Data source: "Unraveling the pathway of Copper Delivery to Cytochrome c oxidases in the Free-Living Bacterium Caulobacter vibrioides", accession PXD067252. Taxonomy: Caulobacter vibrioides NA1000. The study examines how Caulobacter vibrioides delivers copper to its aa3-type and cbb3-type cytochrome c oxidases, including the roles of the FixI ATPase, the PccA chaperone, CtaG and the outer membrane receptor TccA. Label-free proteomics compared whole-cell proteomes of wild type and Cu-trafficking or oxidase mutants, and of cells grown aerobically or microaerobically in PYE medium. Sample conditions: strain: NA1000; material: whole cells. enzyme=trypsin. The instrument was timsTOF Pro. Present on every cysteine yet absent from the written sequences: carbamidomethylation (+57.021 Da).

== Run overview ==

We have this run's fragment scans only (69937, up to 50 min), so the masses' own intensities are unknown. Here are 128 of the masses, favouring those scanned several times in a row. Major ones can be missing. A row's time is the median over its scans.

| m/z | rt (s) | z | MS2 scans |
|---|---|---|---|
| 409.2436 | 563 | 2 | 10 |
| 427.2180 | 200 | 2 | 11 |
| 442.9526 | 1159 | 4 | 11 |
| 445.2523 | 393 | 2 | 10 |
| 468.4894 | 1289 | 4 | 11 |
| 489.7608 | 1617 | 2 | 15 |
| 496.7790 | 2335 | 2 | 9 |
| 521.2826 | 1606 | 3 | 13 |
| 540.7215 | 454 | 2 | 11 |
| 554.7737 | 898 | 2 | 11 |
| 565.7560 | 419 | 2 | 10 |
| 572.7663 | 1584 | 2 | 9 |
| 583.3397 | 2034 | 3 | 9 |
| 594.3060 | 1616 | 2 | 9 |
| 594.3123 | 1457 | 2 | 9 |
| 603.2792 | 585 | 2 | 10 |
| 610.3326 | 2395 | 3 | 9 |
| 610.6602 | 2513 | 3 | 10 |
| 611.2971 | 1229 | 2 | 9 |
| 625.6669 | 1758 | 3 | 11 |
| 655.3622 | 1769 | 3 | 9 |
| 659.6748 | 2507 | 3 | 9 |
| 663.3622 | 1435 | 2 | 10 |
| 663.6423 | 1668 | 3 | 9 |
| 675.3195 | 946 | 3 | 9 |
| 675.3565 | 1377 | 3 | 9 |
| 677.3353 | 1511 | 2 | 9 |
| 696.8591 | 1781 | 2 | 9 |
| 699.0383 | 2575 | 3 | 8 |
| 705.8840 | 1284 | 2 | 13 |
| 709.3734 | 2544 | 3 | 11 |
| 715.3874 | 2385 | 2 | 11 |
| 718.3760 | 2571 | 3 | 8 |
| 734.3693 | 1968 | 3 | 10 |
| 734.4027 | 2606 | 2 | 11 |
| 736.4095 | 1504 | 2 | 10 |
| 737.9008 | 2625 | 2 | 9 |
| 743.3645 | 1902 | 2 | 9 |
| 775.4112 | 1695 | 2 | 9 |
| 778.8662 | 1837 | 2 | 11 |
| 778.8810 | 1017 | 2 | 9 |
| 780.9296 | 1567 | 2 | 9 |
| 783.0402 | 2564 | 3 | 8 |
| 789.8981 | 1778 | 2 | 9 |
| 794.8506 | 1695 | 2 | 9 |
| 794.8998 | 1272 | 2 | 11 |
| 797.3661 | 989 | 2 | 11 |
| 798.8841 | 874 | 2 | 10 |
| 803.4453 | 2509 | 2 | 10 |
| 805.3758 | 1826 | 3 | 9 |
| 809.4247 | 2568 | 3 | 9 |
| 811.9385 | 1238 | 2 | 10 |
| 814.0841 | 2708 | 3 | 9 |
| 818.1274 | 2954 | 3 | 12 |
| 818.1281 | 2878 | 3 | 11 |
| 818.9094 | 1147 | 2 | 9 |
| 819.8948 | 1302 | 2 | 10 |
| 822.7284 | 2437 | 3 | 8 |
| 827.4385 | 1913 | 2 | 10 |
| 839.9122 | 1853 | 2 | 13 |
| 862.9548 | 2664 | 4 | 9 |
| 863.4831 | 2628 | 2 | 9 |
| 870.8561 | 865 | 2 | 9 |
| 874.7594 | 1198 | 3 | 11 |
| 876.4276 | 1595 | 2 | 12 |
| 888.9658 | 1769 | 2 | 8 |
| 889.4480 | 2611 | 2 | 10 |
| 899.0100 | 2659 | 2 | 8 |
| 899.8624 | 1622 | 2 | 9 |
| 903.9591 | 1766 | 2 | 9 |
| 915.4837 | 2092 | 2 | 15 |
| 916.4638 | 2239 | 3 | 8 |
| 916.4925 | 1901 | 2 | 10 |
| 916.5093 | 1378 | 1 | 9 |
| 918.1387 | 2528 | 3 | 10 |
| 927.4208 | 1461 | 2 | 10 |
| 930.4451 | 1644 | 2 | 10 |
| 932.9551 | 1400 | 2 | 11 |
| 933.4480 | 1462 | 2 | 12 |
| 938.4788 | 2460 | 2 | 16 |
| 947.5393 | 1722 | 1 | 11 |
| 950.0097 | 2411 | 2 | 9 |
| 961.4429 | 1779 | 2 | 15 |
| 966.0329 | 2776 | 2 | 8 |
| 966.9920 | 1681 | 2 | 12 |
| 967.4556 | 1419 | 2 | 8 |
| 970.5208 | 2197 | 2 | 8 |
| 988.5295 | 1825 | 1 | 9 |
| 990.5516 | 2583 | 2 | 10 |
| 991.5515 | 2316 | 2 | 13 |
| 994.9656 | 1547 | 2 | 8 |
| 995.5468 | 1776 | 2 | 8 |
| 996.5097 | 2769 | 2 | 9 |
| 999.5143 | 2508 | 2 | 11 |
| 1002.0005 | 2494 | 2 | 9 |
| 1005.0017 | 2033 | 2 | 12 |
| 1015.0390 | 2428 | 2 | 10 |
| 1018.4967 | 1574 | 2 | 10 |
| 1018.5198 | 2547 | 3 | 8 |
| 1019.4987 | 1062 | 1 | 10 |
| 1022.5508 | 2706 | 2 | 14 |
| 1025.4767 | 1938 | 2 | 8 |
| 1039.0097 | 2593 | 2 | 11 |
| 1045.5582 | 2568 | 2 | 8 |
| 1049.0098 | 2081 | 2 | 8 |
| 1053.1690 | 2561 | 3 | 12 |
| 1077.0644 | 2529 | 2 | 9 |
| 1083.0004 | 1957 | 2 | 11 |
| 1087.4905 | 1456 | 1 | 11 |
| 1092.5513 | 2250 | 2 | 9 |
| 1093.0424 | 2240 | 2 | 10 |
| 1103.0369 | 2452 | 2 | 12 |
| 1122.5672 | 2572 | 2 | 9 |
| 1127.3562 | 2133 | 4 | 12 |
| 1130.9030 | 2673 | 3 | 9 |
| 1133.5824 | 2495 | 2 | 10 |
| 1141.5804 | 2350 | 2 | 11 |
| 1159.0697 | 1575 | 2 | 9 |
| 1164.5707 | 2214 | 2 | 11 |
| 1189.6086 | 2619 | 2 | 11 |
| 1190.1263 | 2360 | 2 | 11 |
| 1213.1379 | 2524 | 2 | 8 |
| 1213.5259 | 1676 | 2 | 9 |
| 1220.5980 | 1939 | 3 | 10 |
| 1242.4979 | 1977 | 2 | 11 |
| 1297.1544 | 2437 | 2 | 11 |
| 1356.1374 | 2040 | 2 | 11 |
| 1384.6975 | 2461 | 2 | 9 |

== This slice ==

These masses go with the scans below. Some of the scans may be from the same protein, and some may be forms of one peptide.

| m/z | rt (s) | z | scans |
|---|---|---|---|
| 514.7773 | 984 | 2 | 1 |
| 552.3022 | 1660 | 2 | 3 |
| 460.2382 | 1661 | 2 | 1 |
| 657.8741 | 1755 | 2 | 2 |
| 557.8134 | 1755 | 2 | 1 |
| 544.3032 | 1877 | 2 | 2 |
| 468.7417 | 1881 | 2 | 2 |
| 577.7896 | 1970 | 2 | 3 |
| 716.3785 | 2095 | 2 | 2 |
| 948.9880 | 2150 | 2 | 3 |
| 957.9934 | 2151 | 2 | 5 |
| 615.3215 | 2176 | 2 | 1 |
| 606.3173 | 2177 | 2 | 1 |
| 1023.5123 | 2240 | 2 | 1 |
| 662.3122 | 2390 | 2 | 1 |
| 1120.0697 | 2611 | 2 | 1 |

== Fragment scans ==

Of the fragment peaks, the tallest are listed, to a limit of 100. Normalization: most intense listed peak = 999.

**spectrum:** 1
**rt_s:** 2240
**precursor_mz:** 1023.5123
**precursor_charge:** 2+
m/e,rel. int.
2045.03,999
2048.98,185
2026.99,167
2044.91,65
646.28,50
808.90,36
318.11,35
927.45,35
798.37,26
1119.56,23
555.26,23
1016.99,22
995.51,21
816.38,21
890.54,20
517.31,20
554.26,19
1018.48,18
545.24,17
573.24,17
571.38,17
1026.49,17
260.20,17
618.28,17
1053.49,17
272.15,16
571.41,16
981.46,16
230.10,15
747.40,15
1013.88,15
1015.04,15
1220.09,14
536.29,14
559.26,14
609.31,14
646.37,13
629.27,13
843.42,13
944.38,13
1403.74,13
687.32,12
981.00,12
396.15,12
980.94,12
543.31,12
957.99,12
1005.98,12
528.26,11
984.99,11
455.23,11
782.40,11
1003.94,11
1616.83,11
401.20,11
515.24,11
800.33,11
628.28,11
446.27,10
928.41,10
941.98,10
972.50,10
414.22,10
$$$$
Peptide call: MADINTPALGESVTEATVAR (fairly confident, 90%)
Protein: Dihydrolipoyllysine-residue succinyltransferase component of 2-oxoglutarate dehydrogenase complex (sucB, A0A0H3C529)
Interpreted peaks: y4+ at 446.27, y5+ at 517.31, y7+ at 747.40, y11+ at 1119.56, y19++ at 957.99, b3+ at 318.11, b5+ at 545.24, b6+ at 646.28, b9+ at 927.45, b6-H2O+ at 628.28

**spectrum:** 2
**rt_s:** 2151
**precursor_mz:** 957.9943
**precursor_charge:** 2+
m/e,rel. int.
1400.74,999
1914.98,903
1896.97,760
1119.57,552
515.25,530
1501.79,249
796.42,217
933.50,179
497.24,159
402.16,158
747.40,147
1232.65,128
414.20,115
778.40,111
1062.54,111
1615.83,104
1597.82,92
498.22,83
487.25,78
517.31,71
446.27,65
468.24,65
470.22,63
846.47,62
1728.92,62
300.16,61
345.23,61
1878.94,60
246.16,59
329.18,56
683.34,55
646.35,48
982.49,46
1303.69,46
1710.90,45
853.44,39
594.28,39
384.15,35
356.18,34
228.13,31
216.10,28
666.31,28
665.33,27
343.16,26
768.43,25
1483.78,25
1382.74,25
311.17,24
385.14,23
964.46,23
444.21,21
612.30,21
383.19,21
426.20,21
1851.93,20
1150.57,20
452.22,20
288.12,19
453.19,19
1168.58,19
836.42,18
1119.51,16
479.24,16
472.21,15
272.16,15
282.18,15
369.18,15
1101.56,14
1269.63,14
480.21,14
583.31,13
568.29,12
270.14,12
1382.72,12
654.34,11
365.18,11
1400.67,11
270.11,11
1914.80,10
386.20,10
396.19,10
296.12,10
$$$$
Relative to scan 1, this peptide measures about 131.04 Da lighter. Shared peaks include scan 1's y4+, y5+, y7+ and y11+. Shifted by that mass: that scan's b5+ to 414.20 (b4+ here), b6+ to 515.25 (b5+ here), b9+ to 796.42 (b8+ here).
Peptide call: ADINTPALGESVTEATVAR (confident, 99%)
Protein: Dihydrolipoyllysine-residue succinyltransferase component of 2-oxoglutarate dehydrogenase complex (sucB, A0A0H3C529)
Interpreted peaks: y2+ at 246.16, y3+ at 345.23, y4+ at 446.27, y5+ at 517.31, y6+ at 646.35, y7+ at 747.40, y8+ at 846.47, y9+ at 933.50, y10+ at 1062.54, y11+ at 1119.57, y12+ at 1232.65, y13+ at 1303.69, y14+ at 1400.74, y15+ at 1501.79, y16+ at 1615.83, y17+ at 1728.92, b3+ at 300.16, b4+ at 414.20, b5+ at 515.25, b6+ at 612.30, b7+ at 683.34, b8+ at 796.42, b9+ at 853.44, b10+ at 982.49, b12+ at 1168.58, b13+ at 1269.63, y11-H2O+ at 1101.56, y14-H2O+ at 1382.72, y15-H2O+ at 1483.78, y16-H2O+ at 1597.82, y17-H2O+ at 1710.90, b4-H2O+ at 396.19, b5-H2O+ at 497.24, b5-NH3+ at 498.22, b7-H2O+ at 665.33, b7-NH3+ at 666.31, b9-NH3+ at 836.42, b12-H2O+ at 1150.57, a3+ at 272.16, a4+ at 386.20, a5+ at 487.25, a8+ at 768.43, parent+ at 1914.98, internal-NT at 216.10, internal-IN at 228.13, internal-TPA at 270.14, internal-PAL at 282.18, internal-INT-H2O at 311.17, internal-INT at 329.18, internal-DIN at 343.16, internal-DINT at 444.21, internal-PALGE at 468.24

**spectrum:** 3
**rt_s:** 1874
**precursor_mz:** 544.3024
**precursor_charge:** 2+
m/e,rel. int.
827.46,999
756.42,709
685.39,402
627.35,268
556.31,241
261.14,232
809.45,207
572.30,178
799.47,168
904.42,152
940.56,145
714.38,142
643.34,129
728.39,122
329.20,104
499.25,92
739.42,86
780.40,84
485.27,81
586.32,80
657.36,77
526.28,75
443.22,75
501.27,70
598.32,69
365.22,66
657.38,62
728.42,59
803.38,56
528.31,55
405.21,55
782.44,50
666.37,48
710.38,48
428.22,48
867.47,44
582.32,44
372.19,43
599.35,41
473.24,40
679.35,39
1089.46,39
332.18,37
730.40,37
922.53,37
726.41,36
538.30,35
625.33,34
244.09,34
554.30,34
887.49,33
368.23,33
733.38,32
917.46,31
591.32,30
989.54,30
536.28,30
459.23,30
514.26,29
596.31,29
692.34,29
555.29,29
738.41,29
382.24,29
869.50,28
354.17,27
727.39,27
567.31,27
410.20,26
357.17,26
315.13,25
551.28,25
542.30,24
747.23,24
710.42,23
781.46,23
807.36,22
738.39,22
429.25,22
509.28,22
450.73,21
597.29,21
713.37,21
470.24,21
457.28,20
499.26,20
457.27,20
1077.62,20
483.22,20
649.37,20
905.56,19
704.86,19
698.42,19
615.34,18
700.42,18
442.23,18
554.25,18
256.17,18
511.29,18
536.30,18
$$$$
Peptide call: VTKGDALAALE (confident, 99%)
Protein: Dihydrolipoyllysine-residue succinyltransferase component of 2-oxoglutarate dehydrogenase complex (sucB, A0A0H3C529)
Interpreted peaks: y2+ at 261.14, y3+ at 332.18, y9+ at 887.49, b5+ at 501.27, b6+ at 572.30, b7+ at 685.39, b8+ at 756.42, b9+ at 827.46, b10+ at 940.56, b4-H2O+ at 368.23, b6-H2O+ at 554.30, b8-H2O+ at 738.41, b9-H2O+ at 809.45, b10-H2O+ at 922.53, a8+ at 728.42, a9+ at 799.47, internal-GDA at 244.09, internal-ALA at 256.17, internal-GDAL at 357.17, internal-KGDA at 372.19

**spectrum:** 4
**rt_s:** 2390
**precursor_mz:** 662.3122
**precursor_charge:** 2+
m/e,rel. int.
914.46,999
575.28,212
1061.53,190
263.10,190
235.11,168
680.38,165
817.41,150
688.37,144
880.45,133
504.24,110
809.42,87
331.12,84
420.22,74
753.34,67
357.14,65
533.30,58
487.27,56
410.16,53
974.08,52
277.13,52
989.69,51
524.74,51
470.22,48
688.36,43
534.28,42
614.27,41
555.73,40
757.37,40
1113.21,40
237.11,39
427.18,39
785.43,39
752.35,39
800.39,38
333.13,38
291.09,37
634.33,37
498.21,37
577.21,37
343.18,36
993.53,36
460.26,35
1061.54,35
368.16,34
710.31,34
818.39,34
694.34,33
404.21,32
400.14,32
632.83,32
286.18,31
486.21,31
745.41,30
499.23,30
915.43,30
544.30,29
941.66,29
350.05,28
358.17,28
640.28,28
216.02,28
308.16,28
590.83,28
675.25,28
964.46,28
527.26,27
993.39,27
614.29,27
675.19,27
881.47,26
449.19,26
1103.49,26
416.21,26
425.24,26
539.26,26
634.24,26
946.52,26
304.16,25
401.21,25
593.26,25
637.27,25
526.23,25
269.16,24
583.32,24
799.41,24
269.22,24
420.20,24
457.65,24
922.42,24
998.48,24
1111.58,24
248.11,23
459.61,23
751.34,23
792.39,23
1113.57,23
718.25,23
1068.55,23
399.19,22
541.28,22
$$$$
Peptide call: DFFPEIAEAER (confident, 99%)
Protein: NlpC/P60 family protein (CCNA_03031, A0A0H3CC60)
Interpreted peaks: y2+ at 304.16, y4+ at 504.24, y5+ at 575.28, y6+ at 688.36, y7+ at 817.41, y8+ at 914.46, y9+ at 1061.53, b2+ at 263.10, b3+ at 410.16, y3-NH3+ at 358.17, y7-NH3+ at 800.39, a2+ at 235.11

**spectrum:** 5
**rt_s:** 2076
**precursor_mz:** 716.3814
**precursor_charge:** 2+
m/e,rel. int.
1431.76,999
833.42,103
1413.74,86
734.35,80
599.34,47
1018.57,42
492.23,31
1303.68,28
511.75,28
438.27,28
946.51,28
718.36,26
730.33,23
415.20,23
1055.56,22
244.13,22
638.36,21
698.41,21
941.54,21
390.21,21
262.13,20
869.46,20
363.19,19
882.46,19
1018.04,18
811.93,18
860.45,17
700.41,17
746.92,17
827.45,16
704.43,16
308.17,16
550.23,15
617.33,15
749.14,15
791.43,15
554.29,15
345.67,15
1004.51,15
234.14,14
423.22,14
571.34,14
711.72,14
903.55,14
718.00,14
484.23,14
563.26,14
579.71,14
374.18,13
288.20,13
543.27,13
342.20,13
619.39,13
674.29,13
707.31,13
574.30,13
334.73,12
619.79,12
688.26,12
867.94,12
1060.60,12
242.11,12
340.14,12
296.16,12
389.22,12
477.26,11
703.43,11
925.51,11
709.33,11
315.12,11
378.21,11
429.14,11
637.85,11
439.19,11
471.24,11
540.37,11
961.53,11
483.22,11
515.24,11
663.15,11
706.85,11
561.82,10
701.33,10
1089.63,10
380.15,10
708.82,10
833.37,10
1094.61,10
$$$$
Peptide call: KDEILVELETDK (confident, 99%)
Protein: Dihydrolipoyllysine-residue succinyltransferase component of 2-oxoglutarate dehydrogenase complex (sucB, A0A0H3C529)
Interpreted peaks: y3+ at 363.19, y4+ at 492.23, y6+ at 734.35, y7+ at 833.42, y8+ at 946.51, y11+ at 1303.68, b2+ at 244.13, b5+ at 599.34, b6+ at 698.41, b7+ at 827.45, a5+ at 571.34, parent+ at 1431.76

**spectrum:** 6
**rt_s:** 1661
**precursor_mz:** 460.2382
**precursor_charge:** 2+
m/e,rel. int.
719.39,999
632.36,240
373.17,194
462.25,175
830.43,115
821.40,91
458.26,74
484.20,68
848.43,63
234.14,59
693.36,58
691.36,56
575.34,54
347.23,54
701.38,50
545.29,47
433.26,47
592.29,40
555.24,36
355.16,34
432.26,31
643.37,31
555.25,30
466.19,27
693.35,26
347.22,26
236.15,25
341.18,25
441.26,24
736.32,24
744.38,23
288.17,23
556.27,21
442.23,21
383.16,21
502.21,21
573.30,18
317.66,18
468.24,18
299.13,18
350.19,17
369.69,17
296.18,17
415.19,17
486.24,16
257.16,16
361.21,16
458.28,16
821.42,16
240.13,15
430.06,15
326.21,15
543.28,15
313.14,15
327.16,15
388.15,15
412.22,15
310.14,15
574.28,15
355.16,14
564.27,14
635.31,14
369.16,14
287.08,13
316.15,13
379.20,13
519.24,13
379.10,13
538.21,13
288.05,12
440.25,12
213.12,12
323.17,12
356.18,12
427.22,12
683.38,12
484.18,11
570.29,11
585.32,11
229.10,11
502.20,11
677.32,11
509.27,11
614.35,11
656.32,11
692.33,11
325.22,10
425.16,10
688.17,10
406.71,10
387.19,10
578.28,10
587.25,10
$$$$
Peptide call: AESGLDLSK (confident, 99%)
Protein: Dihydrolipoyllysine-residue succinyltransferase component of 2-oxoglutarate dehydrogenase complex (sucB, A0A0H3C529)
Interpreted peaks: y2+ at 234.14, y3+ at 347.23, y4+ at 462.25, y5+ at 575.34, y5++ at 288.17, y6+ at 632.36, y7+ at 719.39, y8+ at 848.43, y6-H2O+ at 614.35, y7-H2O+ at 701.38, y8-H2O+ at 830.43, b6-H2O+ at 555.24, internal-SGLD at 373.17, internal-ESGL at 387.19

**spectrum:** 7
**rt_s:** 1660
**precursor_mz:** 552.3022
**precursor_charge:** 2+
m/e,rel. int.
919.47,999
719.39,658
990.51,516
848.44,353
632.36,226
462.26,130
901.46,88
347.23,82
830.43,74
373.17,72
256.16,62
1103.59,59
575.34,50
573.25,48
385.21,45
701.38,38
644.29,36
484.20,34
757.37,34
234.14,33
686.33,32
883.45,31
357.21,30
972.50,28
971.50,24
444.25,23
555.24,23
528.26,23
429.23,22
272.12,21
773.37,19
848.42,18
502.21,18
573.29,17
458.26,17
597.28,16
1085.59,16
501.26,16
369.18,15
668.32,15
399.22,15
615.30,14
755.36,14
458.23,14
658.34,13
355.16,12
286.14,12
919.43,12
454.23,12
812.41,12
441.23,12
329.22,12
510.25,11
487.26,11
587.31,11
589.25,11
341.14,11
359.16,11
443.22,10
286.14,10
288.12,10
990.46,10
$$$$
Against scan 6, the neutral mass is about 184.13 Da heavier. Recurring here: scan 6's y2+, y3+, y4+, y5+, y6+, y7+ and y8+.
Peptide call: IAAESGLDLSK (confident, 99%)
Protein: Dihydrolipoyllysine-residue succinyltransferase component of 2-oxoglutarate dehydrogenase complex (sucB, A0A0H3C529)
Interpreted peaks: y2+ at 234.14, y3+ at 347.23, y4+ at 462.26, y5+ at 575.34, y6+ at 632.36, y7+ at 719.39, y8+ at 848.44, y9+ at 919.47, y10+ at 990.51, b3+ at 256.16, b4+ at 385.21, b8+ at 757.37, y3-H2O+ at 329.22, y4-H2O+ at 444.25, y7-H2O+ at 701.38, y8-H2O+ at 830.43, y9-H2O+ at 901.46, y10-H2O+ at 972.50, b5-H2O+ at 454.23, a4+ at 357.21, parent+ at 1103.59, internal-AAE at 272.12, internal-GLD at 286.14, internal-AES at 288.12, internal-AAES at 359.16, internal-SGLD at 373.17, internal-GLDL at 399.22

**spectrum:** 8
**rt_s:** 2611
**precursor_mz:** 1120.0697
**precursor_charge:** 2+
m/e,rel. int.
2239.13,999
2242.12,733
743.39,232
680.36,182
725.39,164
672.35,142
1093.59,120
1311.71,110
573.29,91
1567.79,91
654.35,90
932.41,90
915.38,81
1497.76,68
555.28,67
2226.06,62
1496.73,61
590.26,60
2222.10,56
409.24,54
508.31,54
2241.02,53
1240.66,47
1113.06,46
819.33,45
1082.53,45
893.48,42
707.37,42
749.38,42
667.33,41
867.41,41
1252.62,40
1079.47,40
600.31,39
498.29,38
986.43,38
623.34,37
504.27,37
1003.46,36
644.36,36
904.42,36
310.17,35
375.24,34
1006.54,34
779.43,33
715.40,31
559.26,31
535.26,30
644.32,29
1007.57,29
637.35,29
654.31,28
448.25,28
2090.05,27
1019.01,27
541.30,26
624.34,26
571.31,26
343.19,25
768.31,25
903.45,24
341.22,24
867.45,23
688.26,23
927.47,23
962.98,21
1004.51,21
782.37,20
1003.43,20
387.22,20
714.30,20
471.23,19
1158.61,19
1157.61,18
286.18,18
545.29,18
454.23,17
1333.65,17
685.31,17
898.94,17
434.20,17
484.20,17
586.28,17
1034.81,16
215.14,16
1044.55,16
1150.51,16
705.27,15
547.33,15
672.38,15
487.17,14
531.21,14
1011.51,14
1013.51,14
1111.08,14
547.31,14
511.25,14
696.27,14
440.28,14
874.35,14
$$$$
Peptide call: TTLAGEVAPFGLSQAEYELSR (confident, 99%)
Protein: Protein NO VEIN C-terminal domain-containing protein (CCNA_01081, A0A0H3C6F8)
Interpreted peaks: y3+ at 375.24, y4+ at 504.27, y5+ at 667.33, y7+ at 867.41, y9+ at 1082.53, y11+ at 1252.62, y13+ at 1496.73, y14+ at 1567.79, y19++ at 1019.01, b4+ at 387.22, b6+ at 573.29, b7+ at 672.35, b8+ at 743.39, b11+ at 1044.55, b12+ at 1157.61, b6-H2O+ at 555.28, b7-H2O+ at 654.35, b8-H2O+ at 725.39, a6+ at 545.29, a7+ at 644.36, a8+ at 715.40, parent-H2O++ at 1111.08, internal-TLA at 286.18, b12+ 13C at 1158.61

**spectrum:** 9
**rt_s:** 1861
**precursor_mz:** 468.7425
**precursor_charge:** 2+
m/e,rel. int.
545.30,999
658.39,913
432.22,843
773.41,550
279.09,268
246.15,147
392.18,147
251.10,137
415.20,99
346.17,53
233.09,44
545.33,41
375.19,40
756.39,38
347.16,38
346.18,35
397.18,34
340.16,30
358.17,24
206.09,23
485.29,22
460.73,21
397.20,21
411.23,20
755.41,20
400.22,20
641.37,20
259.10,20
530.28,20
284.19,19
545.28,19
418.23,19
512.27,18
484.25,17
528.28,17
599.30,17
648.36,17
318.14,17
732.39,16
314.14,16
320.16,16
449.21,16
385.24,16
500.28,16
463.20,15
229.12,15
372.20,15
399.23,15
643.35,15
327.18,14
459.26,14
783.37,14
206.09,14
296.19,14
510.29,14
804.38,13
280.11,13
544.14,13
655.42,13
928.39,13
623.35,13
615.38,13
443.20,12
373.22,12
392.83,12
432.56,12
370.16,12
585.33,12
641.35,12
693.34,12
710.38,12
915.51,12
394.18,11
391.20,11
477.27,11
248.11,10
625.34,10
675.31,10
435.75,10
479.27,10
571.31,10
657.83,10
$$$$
Peptide call: YDLLGEAR (confident, 99%)
Protein: Protein NO VEIN C-terminal domain-containing protein (CCNA_01081, A0A0H3C6F8)
Interpreted peaks: y2+ at 246.15, y4+ at 432.22, y5+ at 545.30, y6+ at 658.39, y7+ at 773.41, b2+ at 279.09, b3+ at 392.18, y3-NH3+ at 358.17, y4-NH3+ at 415.20, y5-NH3+ at 528.28, y6-NH3+ at 641.35, y7-H2O+ at 755.41, y7-NH3+ at 756.39, a2+ at 251.10

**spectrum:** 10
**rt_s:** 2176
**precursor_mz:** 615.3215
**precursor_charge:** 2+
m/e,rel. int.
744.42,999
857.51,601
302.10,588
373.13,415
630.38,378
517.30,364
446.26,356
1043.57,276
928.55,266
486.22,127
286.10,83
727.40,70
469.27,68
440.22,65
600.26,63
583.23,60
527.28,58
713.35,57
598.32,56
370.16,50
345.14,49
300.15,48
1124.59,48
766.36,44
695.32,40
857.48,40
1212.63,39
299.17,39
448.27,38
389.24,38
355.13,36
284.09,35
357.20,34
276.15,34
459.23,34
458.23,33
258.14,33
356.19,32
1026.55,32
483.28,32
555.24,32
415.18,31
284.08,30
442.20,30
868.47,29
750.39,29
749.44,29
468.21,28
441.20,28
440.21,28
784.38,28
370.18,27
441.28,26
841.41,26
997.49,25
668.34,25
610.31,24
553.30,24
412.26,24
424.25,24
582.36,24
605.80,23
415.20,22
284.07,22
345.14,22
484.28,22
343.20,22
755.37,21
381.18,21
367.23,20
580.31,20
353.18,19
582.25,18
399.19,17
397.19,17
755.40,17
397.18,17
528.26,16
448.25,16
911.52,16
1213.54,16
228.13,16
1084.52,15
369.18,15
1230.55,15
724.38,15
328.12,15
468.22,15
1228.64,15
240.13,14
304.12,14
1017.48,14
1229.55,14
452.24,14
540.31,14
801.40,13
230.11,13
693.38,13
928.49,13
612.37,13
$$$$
Peptide call: DADALNLAGIEK (confident, 99%)
Protein: Dihydrolipoyllysine-residue succinyltransferase component of 2-oxoglutarate dehydrogenase complex (sucB, A0A0H3C529)
Interpreted peaks: y2+ at 276.15, y3+ at 389.24, y4+ at 446.26, y5+ at 517.30, y6+ at 630.38, y7+ at 744.42, y8+ at 857.51, y9+ at 928.55, y10+ at 1043.57, b3+ at 302.10, b4+ at 373.13, b5+ at 486.22, b6+ at 600.26, b7+ at 713.35, b8+ at 784.38, b9+ at 841.41, y2-H2O+ at 258.14, y6-H2O+ at 612.37, y7-NH3+ at 727.40, y9-NH3+ at 911.52, y10-NH3+ at 1026.55, b3-H2O+ at 284.09, b4-H2O+ at 355.13, b5-H2O+ at 468.21, b6-H2O+ at 582.25, b6-NH3+ at 583.23, b8-H2O+ at 766.36, a5+ at 458.23, internal-ALN at 299.17, internal-DAL at 300.15, internal-NLAG at 356.19

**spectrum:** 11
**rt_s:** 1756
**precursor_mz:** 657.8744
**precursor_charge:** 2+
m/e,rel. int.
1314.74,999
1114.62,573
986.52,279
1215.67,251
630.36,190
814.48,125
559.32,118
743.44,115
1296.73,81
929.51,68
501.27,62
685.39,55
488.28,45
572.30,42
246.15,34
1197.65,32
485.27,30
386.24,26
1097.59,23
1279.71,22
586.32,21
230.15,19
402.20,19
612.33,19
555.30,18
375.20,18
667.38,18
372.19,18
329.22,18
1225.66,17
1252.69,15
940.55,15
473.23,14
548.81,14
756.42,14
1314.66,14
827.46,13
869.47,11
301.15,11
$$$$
Relative to scan 3, the neutral mass is about 227.14 Da heavier. The peaks in common include scan 3's b5+, b6+, b7+, b8+, b9+ and b10+. Moved by the same mass: scan 3's y2+ to 488.28 (y4+ here), y3+ to 559.32 (y5+ here), y9+ to 1114.62 (y11+ here).
Peptide call: VTKGDALAALEAR (confident, 99%)
Protein: Dihydrolipoyllysine-residue succinyltransferase component of 2-oxoglutarate dehydrogenase complex (sucB, A0A0H3C529)
Interpreted peaks: y2+ at 246.15, y3+ at 375.20, y4+ at 488.28, y5+ at 559.32, y6+ at 630.36, y7+ at 743.44, y8+ at 814.48, y9+ at 929.51, y10+ at 986.52, y11+ at 1114.62, y12+ at 1215.67, b3+ at 329.22, b4+ at 386.24, b5+ at 501.27, b6+ at 572.30, b7+ at 685.39, b8+ at 756.42, b9+ at 827.46, b10+ at 940.55, y11-NH3+ at 1097.59, y11-H2O++ at 548.81, y12-H2O+ at 1197.65, b7-H2O+ at 667.38, parent+ at 1314.74, internal-TK at 230.15, internal-KGD at 301.15, internal-KGDA at 372.19, internal-TKGD at 402.20

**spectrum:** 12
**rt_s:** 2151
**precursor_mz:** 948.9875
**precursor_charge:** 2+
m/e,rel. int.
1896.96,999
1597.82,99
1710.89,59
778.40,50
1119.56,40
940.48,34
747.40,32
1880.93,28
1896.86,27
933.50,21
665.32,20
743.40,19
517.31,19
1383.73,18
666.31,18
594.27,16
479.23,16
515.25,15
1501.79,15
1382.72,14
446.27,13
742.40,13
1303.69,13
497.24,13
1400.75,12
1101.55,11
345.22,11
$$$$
Compared with scan 2, the neutral mass is about 18.01 Da lighter. Recurring here: that scan's y3+, y4+, y5+, y7+, y9+, y11+, y13+ and y14+. Moved by the same mass: scan 2's b5+ to 497.24, b7+ to 665.32, b8+ to 778.40, y16+ to 1597.82, y17+ to 1710.89.
Peptide call: ADINT[Dehydrated]PALGESVTEATVAR (leaning, 80%); alternatively anything else (doubtful, 20%)
Protein: Dihydrolipoyllysine-residue succinyltransferase component of 2-oxoglutarate dehydrogenase complex (sucB, A0A0H3C529), if the peptide is right
Interpreted peaks: y3+ at 345.22, y4+ at 446.27, y5+ at 517.31, y7+ at 747.40, y9+ at 933.50, y11+ at 1119.56, y13+ at 1303.69, y14+ at 1400.75, y15++ at 742.40, y16+ at 1597.82, y17+ at 1710.89, b5+ at 497.24, b7+ at 665.32, b8+ at 778.40, y11-H2O+ at 1101.55, y14-H2O+ at 1382.72, b5-H2O+ at 479.23, parent-NH3++ at 940.48, parent+ at 1896.96, y14-H2O+ 13C at 1383.73

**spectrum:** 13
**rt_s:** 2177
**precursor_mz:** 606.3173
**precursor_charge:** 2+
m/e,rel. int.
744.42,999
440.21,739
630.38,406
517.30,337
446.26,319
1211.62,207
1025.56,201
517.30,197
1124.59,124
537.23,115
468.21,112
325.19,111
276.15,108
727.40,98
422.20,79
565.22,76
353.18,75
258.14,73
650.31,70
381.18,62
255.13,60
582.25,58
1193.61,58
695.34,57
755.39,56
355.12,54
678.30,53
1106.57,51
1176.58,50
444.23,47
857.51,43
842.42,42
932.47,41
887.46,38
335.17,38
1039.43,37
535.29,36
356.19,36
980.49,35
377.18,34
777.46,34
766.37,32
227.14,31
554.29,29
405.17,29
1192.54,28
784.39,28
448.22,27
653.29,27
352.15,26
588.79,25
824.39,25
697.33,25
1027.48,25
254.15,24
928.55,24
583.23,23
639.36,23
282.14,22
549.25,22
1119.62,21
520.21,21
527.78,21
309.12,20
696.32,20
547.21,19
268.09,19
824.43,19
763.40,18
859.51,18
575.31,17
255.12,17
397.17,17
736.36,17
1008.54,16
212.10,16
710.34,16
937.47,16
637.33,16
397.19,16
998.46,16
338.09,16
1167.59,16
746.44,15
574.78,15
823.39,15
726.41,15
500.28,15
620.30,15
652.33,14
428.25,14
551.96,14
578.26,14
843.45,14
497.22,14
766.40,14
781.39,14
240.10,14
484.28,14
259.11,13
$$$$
Compared with scan 10, this peptide measures about 18.01 Da lighter. Shared peaks include scan 10's y2+, y4+, y5+, y6+, y7+, y8+ and y9+. Moved by the same mass: scan 10's b4+ to 355.12, b5+ to 468.21, b6+ to 582.25, b7+ to 695.34, b8+ to 766.37.
Peptide call: DAD[Dehydrated]ALNLAGIEK (fairly confident, 85%); alternatively anything else (doubtful, 15%)
Protein: Dihydrolipoyllysine-residue succinyltransferase component of 2-oxoglutarate dehydrogenase complex (sucB, A0A0H3C529)
Interpreted peaks: y2+ at 276.15, y4+ at 446.26, y5+ at 517.30, y6+ at 630.38, y7+ at 744.42, y8+ at 857.51, y9+ at 928.55, y10+ at 1025.56, b4+ at 355.12, b5+ at 468.21, b6+ at 582.25, b7+ at 695.34, b8+ at 766.37, b9+ at 823.39, y2-H2O+ at 258.14, y4-H2O+ at 428.25, y7-H2O+ at 726.41, y7-NH3+ at 727.40, y10-NH3+ at 1008.54, b6-NH3+ at 565.22, b7-NH3+ at 678.30, a5+ at 440.21, parent+ at 1211.62, internal-AD[Dehydrated]A at 240.10, internal-D[Dehydrated]AL at 282.14, internal-AD[Dehydrated]AL at 353.18, internal-NLAG at 356.19

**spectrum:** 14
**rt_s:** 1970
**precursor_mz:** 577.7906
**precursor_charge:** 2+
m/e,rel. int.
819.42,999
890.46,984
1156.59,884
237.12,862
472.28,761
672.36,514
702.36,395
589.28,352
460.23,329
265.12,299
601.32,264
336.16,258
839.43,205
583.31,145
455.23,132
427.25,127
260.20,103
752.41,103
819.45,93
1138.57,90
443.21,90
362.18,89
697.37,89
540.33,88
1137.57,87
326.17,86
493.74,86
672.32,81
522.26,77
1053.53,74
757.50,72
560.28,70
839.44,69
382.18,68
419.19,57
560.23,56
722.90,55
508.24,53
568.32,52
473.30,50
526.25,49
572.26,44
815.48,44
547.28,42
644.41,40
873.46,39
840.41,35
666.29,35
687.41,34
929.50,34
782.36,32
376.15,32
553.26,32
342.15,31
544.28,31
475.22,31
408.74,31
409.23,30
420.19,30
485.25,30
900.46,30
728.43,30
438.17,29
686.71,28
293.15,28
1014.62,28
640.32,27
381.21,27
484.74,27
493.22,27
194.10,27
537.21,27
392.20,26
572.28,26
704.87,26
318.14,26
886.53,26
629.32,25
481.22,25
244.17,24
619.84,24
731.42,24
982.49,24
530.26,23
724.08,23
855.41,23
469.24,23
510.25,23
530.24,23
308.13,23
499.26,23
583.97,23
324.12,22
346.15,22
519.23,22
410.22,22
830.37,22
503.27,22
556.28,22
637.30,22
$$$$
Peptide call: TYAFAEPDIK (confident, 99%)
Protein: NlpC/P60 family protein (CCNA_03031, A0A0H3CC60)
Interpreted peaks: y2+ at 260.20, y4+ at 472.28, y5+ at 601.32, y6+ at 672.36, y7+ at 819.42, y7++ at 410.22, y8+ at 890.46, y9+ at 1053.53, b2+ at 265.12, b3+ at 336.16, y5-H2O+ at 583.31, b3-H2O+ at 318.14, a2+ at 237.12, internal-PDI at 326.17, internal-YAF at 382.18, internal-AFAE at 419.19

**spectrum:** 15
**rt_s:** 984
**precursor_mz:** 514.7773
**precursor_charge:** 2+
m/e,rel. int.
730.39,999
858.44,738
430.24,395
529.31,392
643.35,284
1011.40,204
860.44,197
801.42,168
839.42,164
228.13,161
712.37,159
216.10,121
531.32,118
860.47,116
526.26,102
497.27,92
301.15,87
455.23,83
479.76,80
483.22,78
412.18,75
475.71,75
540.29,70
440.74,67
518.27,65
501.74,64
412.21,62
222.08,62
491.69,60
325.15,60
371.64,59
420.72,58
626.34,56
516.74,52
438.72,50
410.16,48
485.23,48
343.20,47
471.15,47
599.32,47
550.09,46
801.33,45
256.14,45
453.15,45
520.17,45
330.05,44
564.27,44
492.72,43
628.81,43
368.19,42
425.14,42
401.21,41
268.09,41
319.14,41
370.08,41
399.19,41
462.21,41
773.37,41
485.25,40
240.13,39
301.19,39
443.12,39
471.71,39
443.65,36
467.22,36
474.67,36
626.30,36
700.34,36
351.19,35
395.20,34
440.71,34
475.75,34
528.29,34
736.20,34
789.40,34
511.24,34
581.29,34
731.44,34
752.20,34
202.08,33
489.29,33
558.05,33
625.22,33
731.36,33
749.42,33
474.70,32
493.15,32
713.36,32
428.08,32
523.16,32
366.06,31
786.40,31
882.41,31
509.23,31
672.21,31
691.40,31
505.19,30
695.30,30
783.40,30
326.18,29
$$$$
Peptide call: AVGASNVSPAR (confident, 99%)
Protein: Aldo-keto reductase (CCNA_02724, A0A0H3CBB2)
Interpreted peaks: y3+ at 343.20, y4+ at 430.24, y5+ at 529.31, y6+ at 643.35, y7+ at 730.39, y8+ at 801.42, y8++ at 401.21, y9+ at 858.44, b3+ at 228.13, b7+ at 599.32, b9+ at 783.40, y3-NH3+ at 326.18, y7-H2O+ at 712.37, y7-NH3+ at 713.36, y9-H2O++ at 420.72, b5-H2O+ at 368.19, b6-NH3+ at 483.22, b7-H2O+ at 581.29, internal-SN at 202.08, internal-GAS at 216.10, internal-SNV at 301.15

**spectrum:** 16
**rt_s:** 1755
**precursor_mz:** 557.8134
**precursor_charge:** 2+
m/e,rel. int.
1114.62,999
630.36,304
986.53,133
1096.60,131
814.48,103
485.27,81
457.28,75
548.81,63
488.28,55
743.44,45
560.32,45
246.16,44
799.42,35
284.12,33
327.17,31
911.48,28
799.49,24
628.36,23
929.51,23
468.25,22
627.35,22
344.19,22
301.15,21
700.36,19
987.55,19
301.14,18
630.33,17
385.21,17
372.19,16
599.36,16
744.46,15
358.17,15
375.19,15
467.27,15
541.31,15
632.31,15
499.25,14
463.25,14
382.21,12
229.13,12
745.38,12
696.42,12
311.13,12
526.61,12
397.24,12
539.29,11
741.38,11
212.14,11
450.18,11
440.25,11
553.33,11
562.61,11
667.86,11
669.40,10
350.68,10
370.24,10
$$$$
Relative to scan 11, the neutral mass is about 200.12 Da lighter. The peaks in common include scan 11's y2+, y3+, y4+, y6+, y7+, y8+, y9+ and y10+. Moved by the same mass: scan 11's b7+ to 485.27 (b5+ here), b9+ to 627.35 (b7+ here).
Peptide call: KGDALAALEAR (confident, 99%)
Protein: Dihydrolipoyllysine-residue succinyltransferase component of 2-oxoglutarate dehydrogenase complex (sucB, A0A0H3C529)
Interpreted peaks: y2+ at 246.16, y3+ at 375.19, y4+ at 488.28, y6+ at 630.36, y7+ at 743.44, y8+ at 814.48, y9+ at 929.51, y10+ at 986.53, b3+ at 301.15, b5+ at 485.27, b7+ at 627.35, y2-NH3+ at 229.13, y3-NH3+ at 358.17, y5-H2O+ at 541.31, y9-H2O+ at 911.48, b3-NH3+ at 284.12, b5-H2O+ at 467.27, b5-NH3+ at 468.25, a5+ at 457.28, parent-H2O++ at 548.81, parent+ at 1114.62

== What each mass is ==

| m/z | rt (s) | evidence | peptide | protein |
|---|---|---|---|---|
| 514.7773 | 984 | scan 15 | AVGASNVSPAR | Aldo-keto reductase (A0A0H3CBB2) |
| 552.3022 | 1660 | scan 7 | IAAESGLDLSK | sucB |
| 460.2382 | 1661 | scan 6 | AESGLDLSK | sucB |
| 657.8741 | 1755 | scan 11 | VTKGDALAALEAR | sucB |
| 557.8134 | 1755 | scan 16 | KGDALAALEAR | sucB |
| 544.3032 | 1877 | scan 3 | VTKGDALAALE | sucB |
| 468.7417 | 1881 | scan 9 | YDLLGEAR | Protein NO VEIN C-terminal domain-containing protein (A0A0H3C6F8) |
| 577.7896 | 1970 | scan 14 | TYAFAEPDIK | NlpC/P60 family protein (A0A0H3CC60) |
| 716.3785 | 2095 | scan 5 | KDEILVELETDK | sucB |
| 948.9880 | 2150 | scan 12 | ADINT[Dehydrated]PALGESVTEATVAR (uncertain) | sucB, if the peptide is right |
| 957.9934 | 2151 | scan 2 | ADINTPALGESVTEATVAR | sucB |
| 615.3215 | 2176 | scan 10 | DADALNLAGIEK | sucB |
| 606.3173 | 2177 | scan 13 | DAD[Dehydrated]ALNLAGIEK | sucB |
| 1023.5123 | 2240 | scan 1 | MADINTPALGESVTEATVAR | sucB |
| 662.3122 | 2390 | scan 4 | DFFPEIAEAER | NlpC/P60 family protein (A0A0H3CC60) |
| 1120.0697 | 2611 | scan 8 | TTLAGEVAPFGLSQAEYELSR | Protein NO VEIN C-terminal domain-containing protein (A0A0H3C6F8) |

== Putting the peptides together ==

- Scans 1, 2, 3, 5, 6, 7, 10, 11, 13 and 16: 9 peptides of Dihydrolipoyllysine-residue succinyltransferase component of 2-oxoglutarate dehydrogenase complex (sucB, A0A0H3C529). These scans cover residues 1-20, 31-42, 121-131, 141-153 and 283-294 of its 402 residues. Scan 12 may belong here too.
- Scans 4 and 14: 2 peptides of NlpC/P60 family protein (CCNA_03031, A0A0H3CC60). These scans cover residues 108-117 and 212-222 of its 279 residues.
- Scans 8 and 9: 2 peptides of Protein NO VEIN C-terminal domain-containing protein (CCNA_01081, A0A0H3C6F8). These scans cover residues 211-231 and 243-250 of its 259 residues.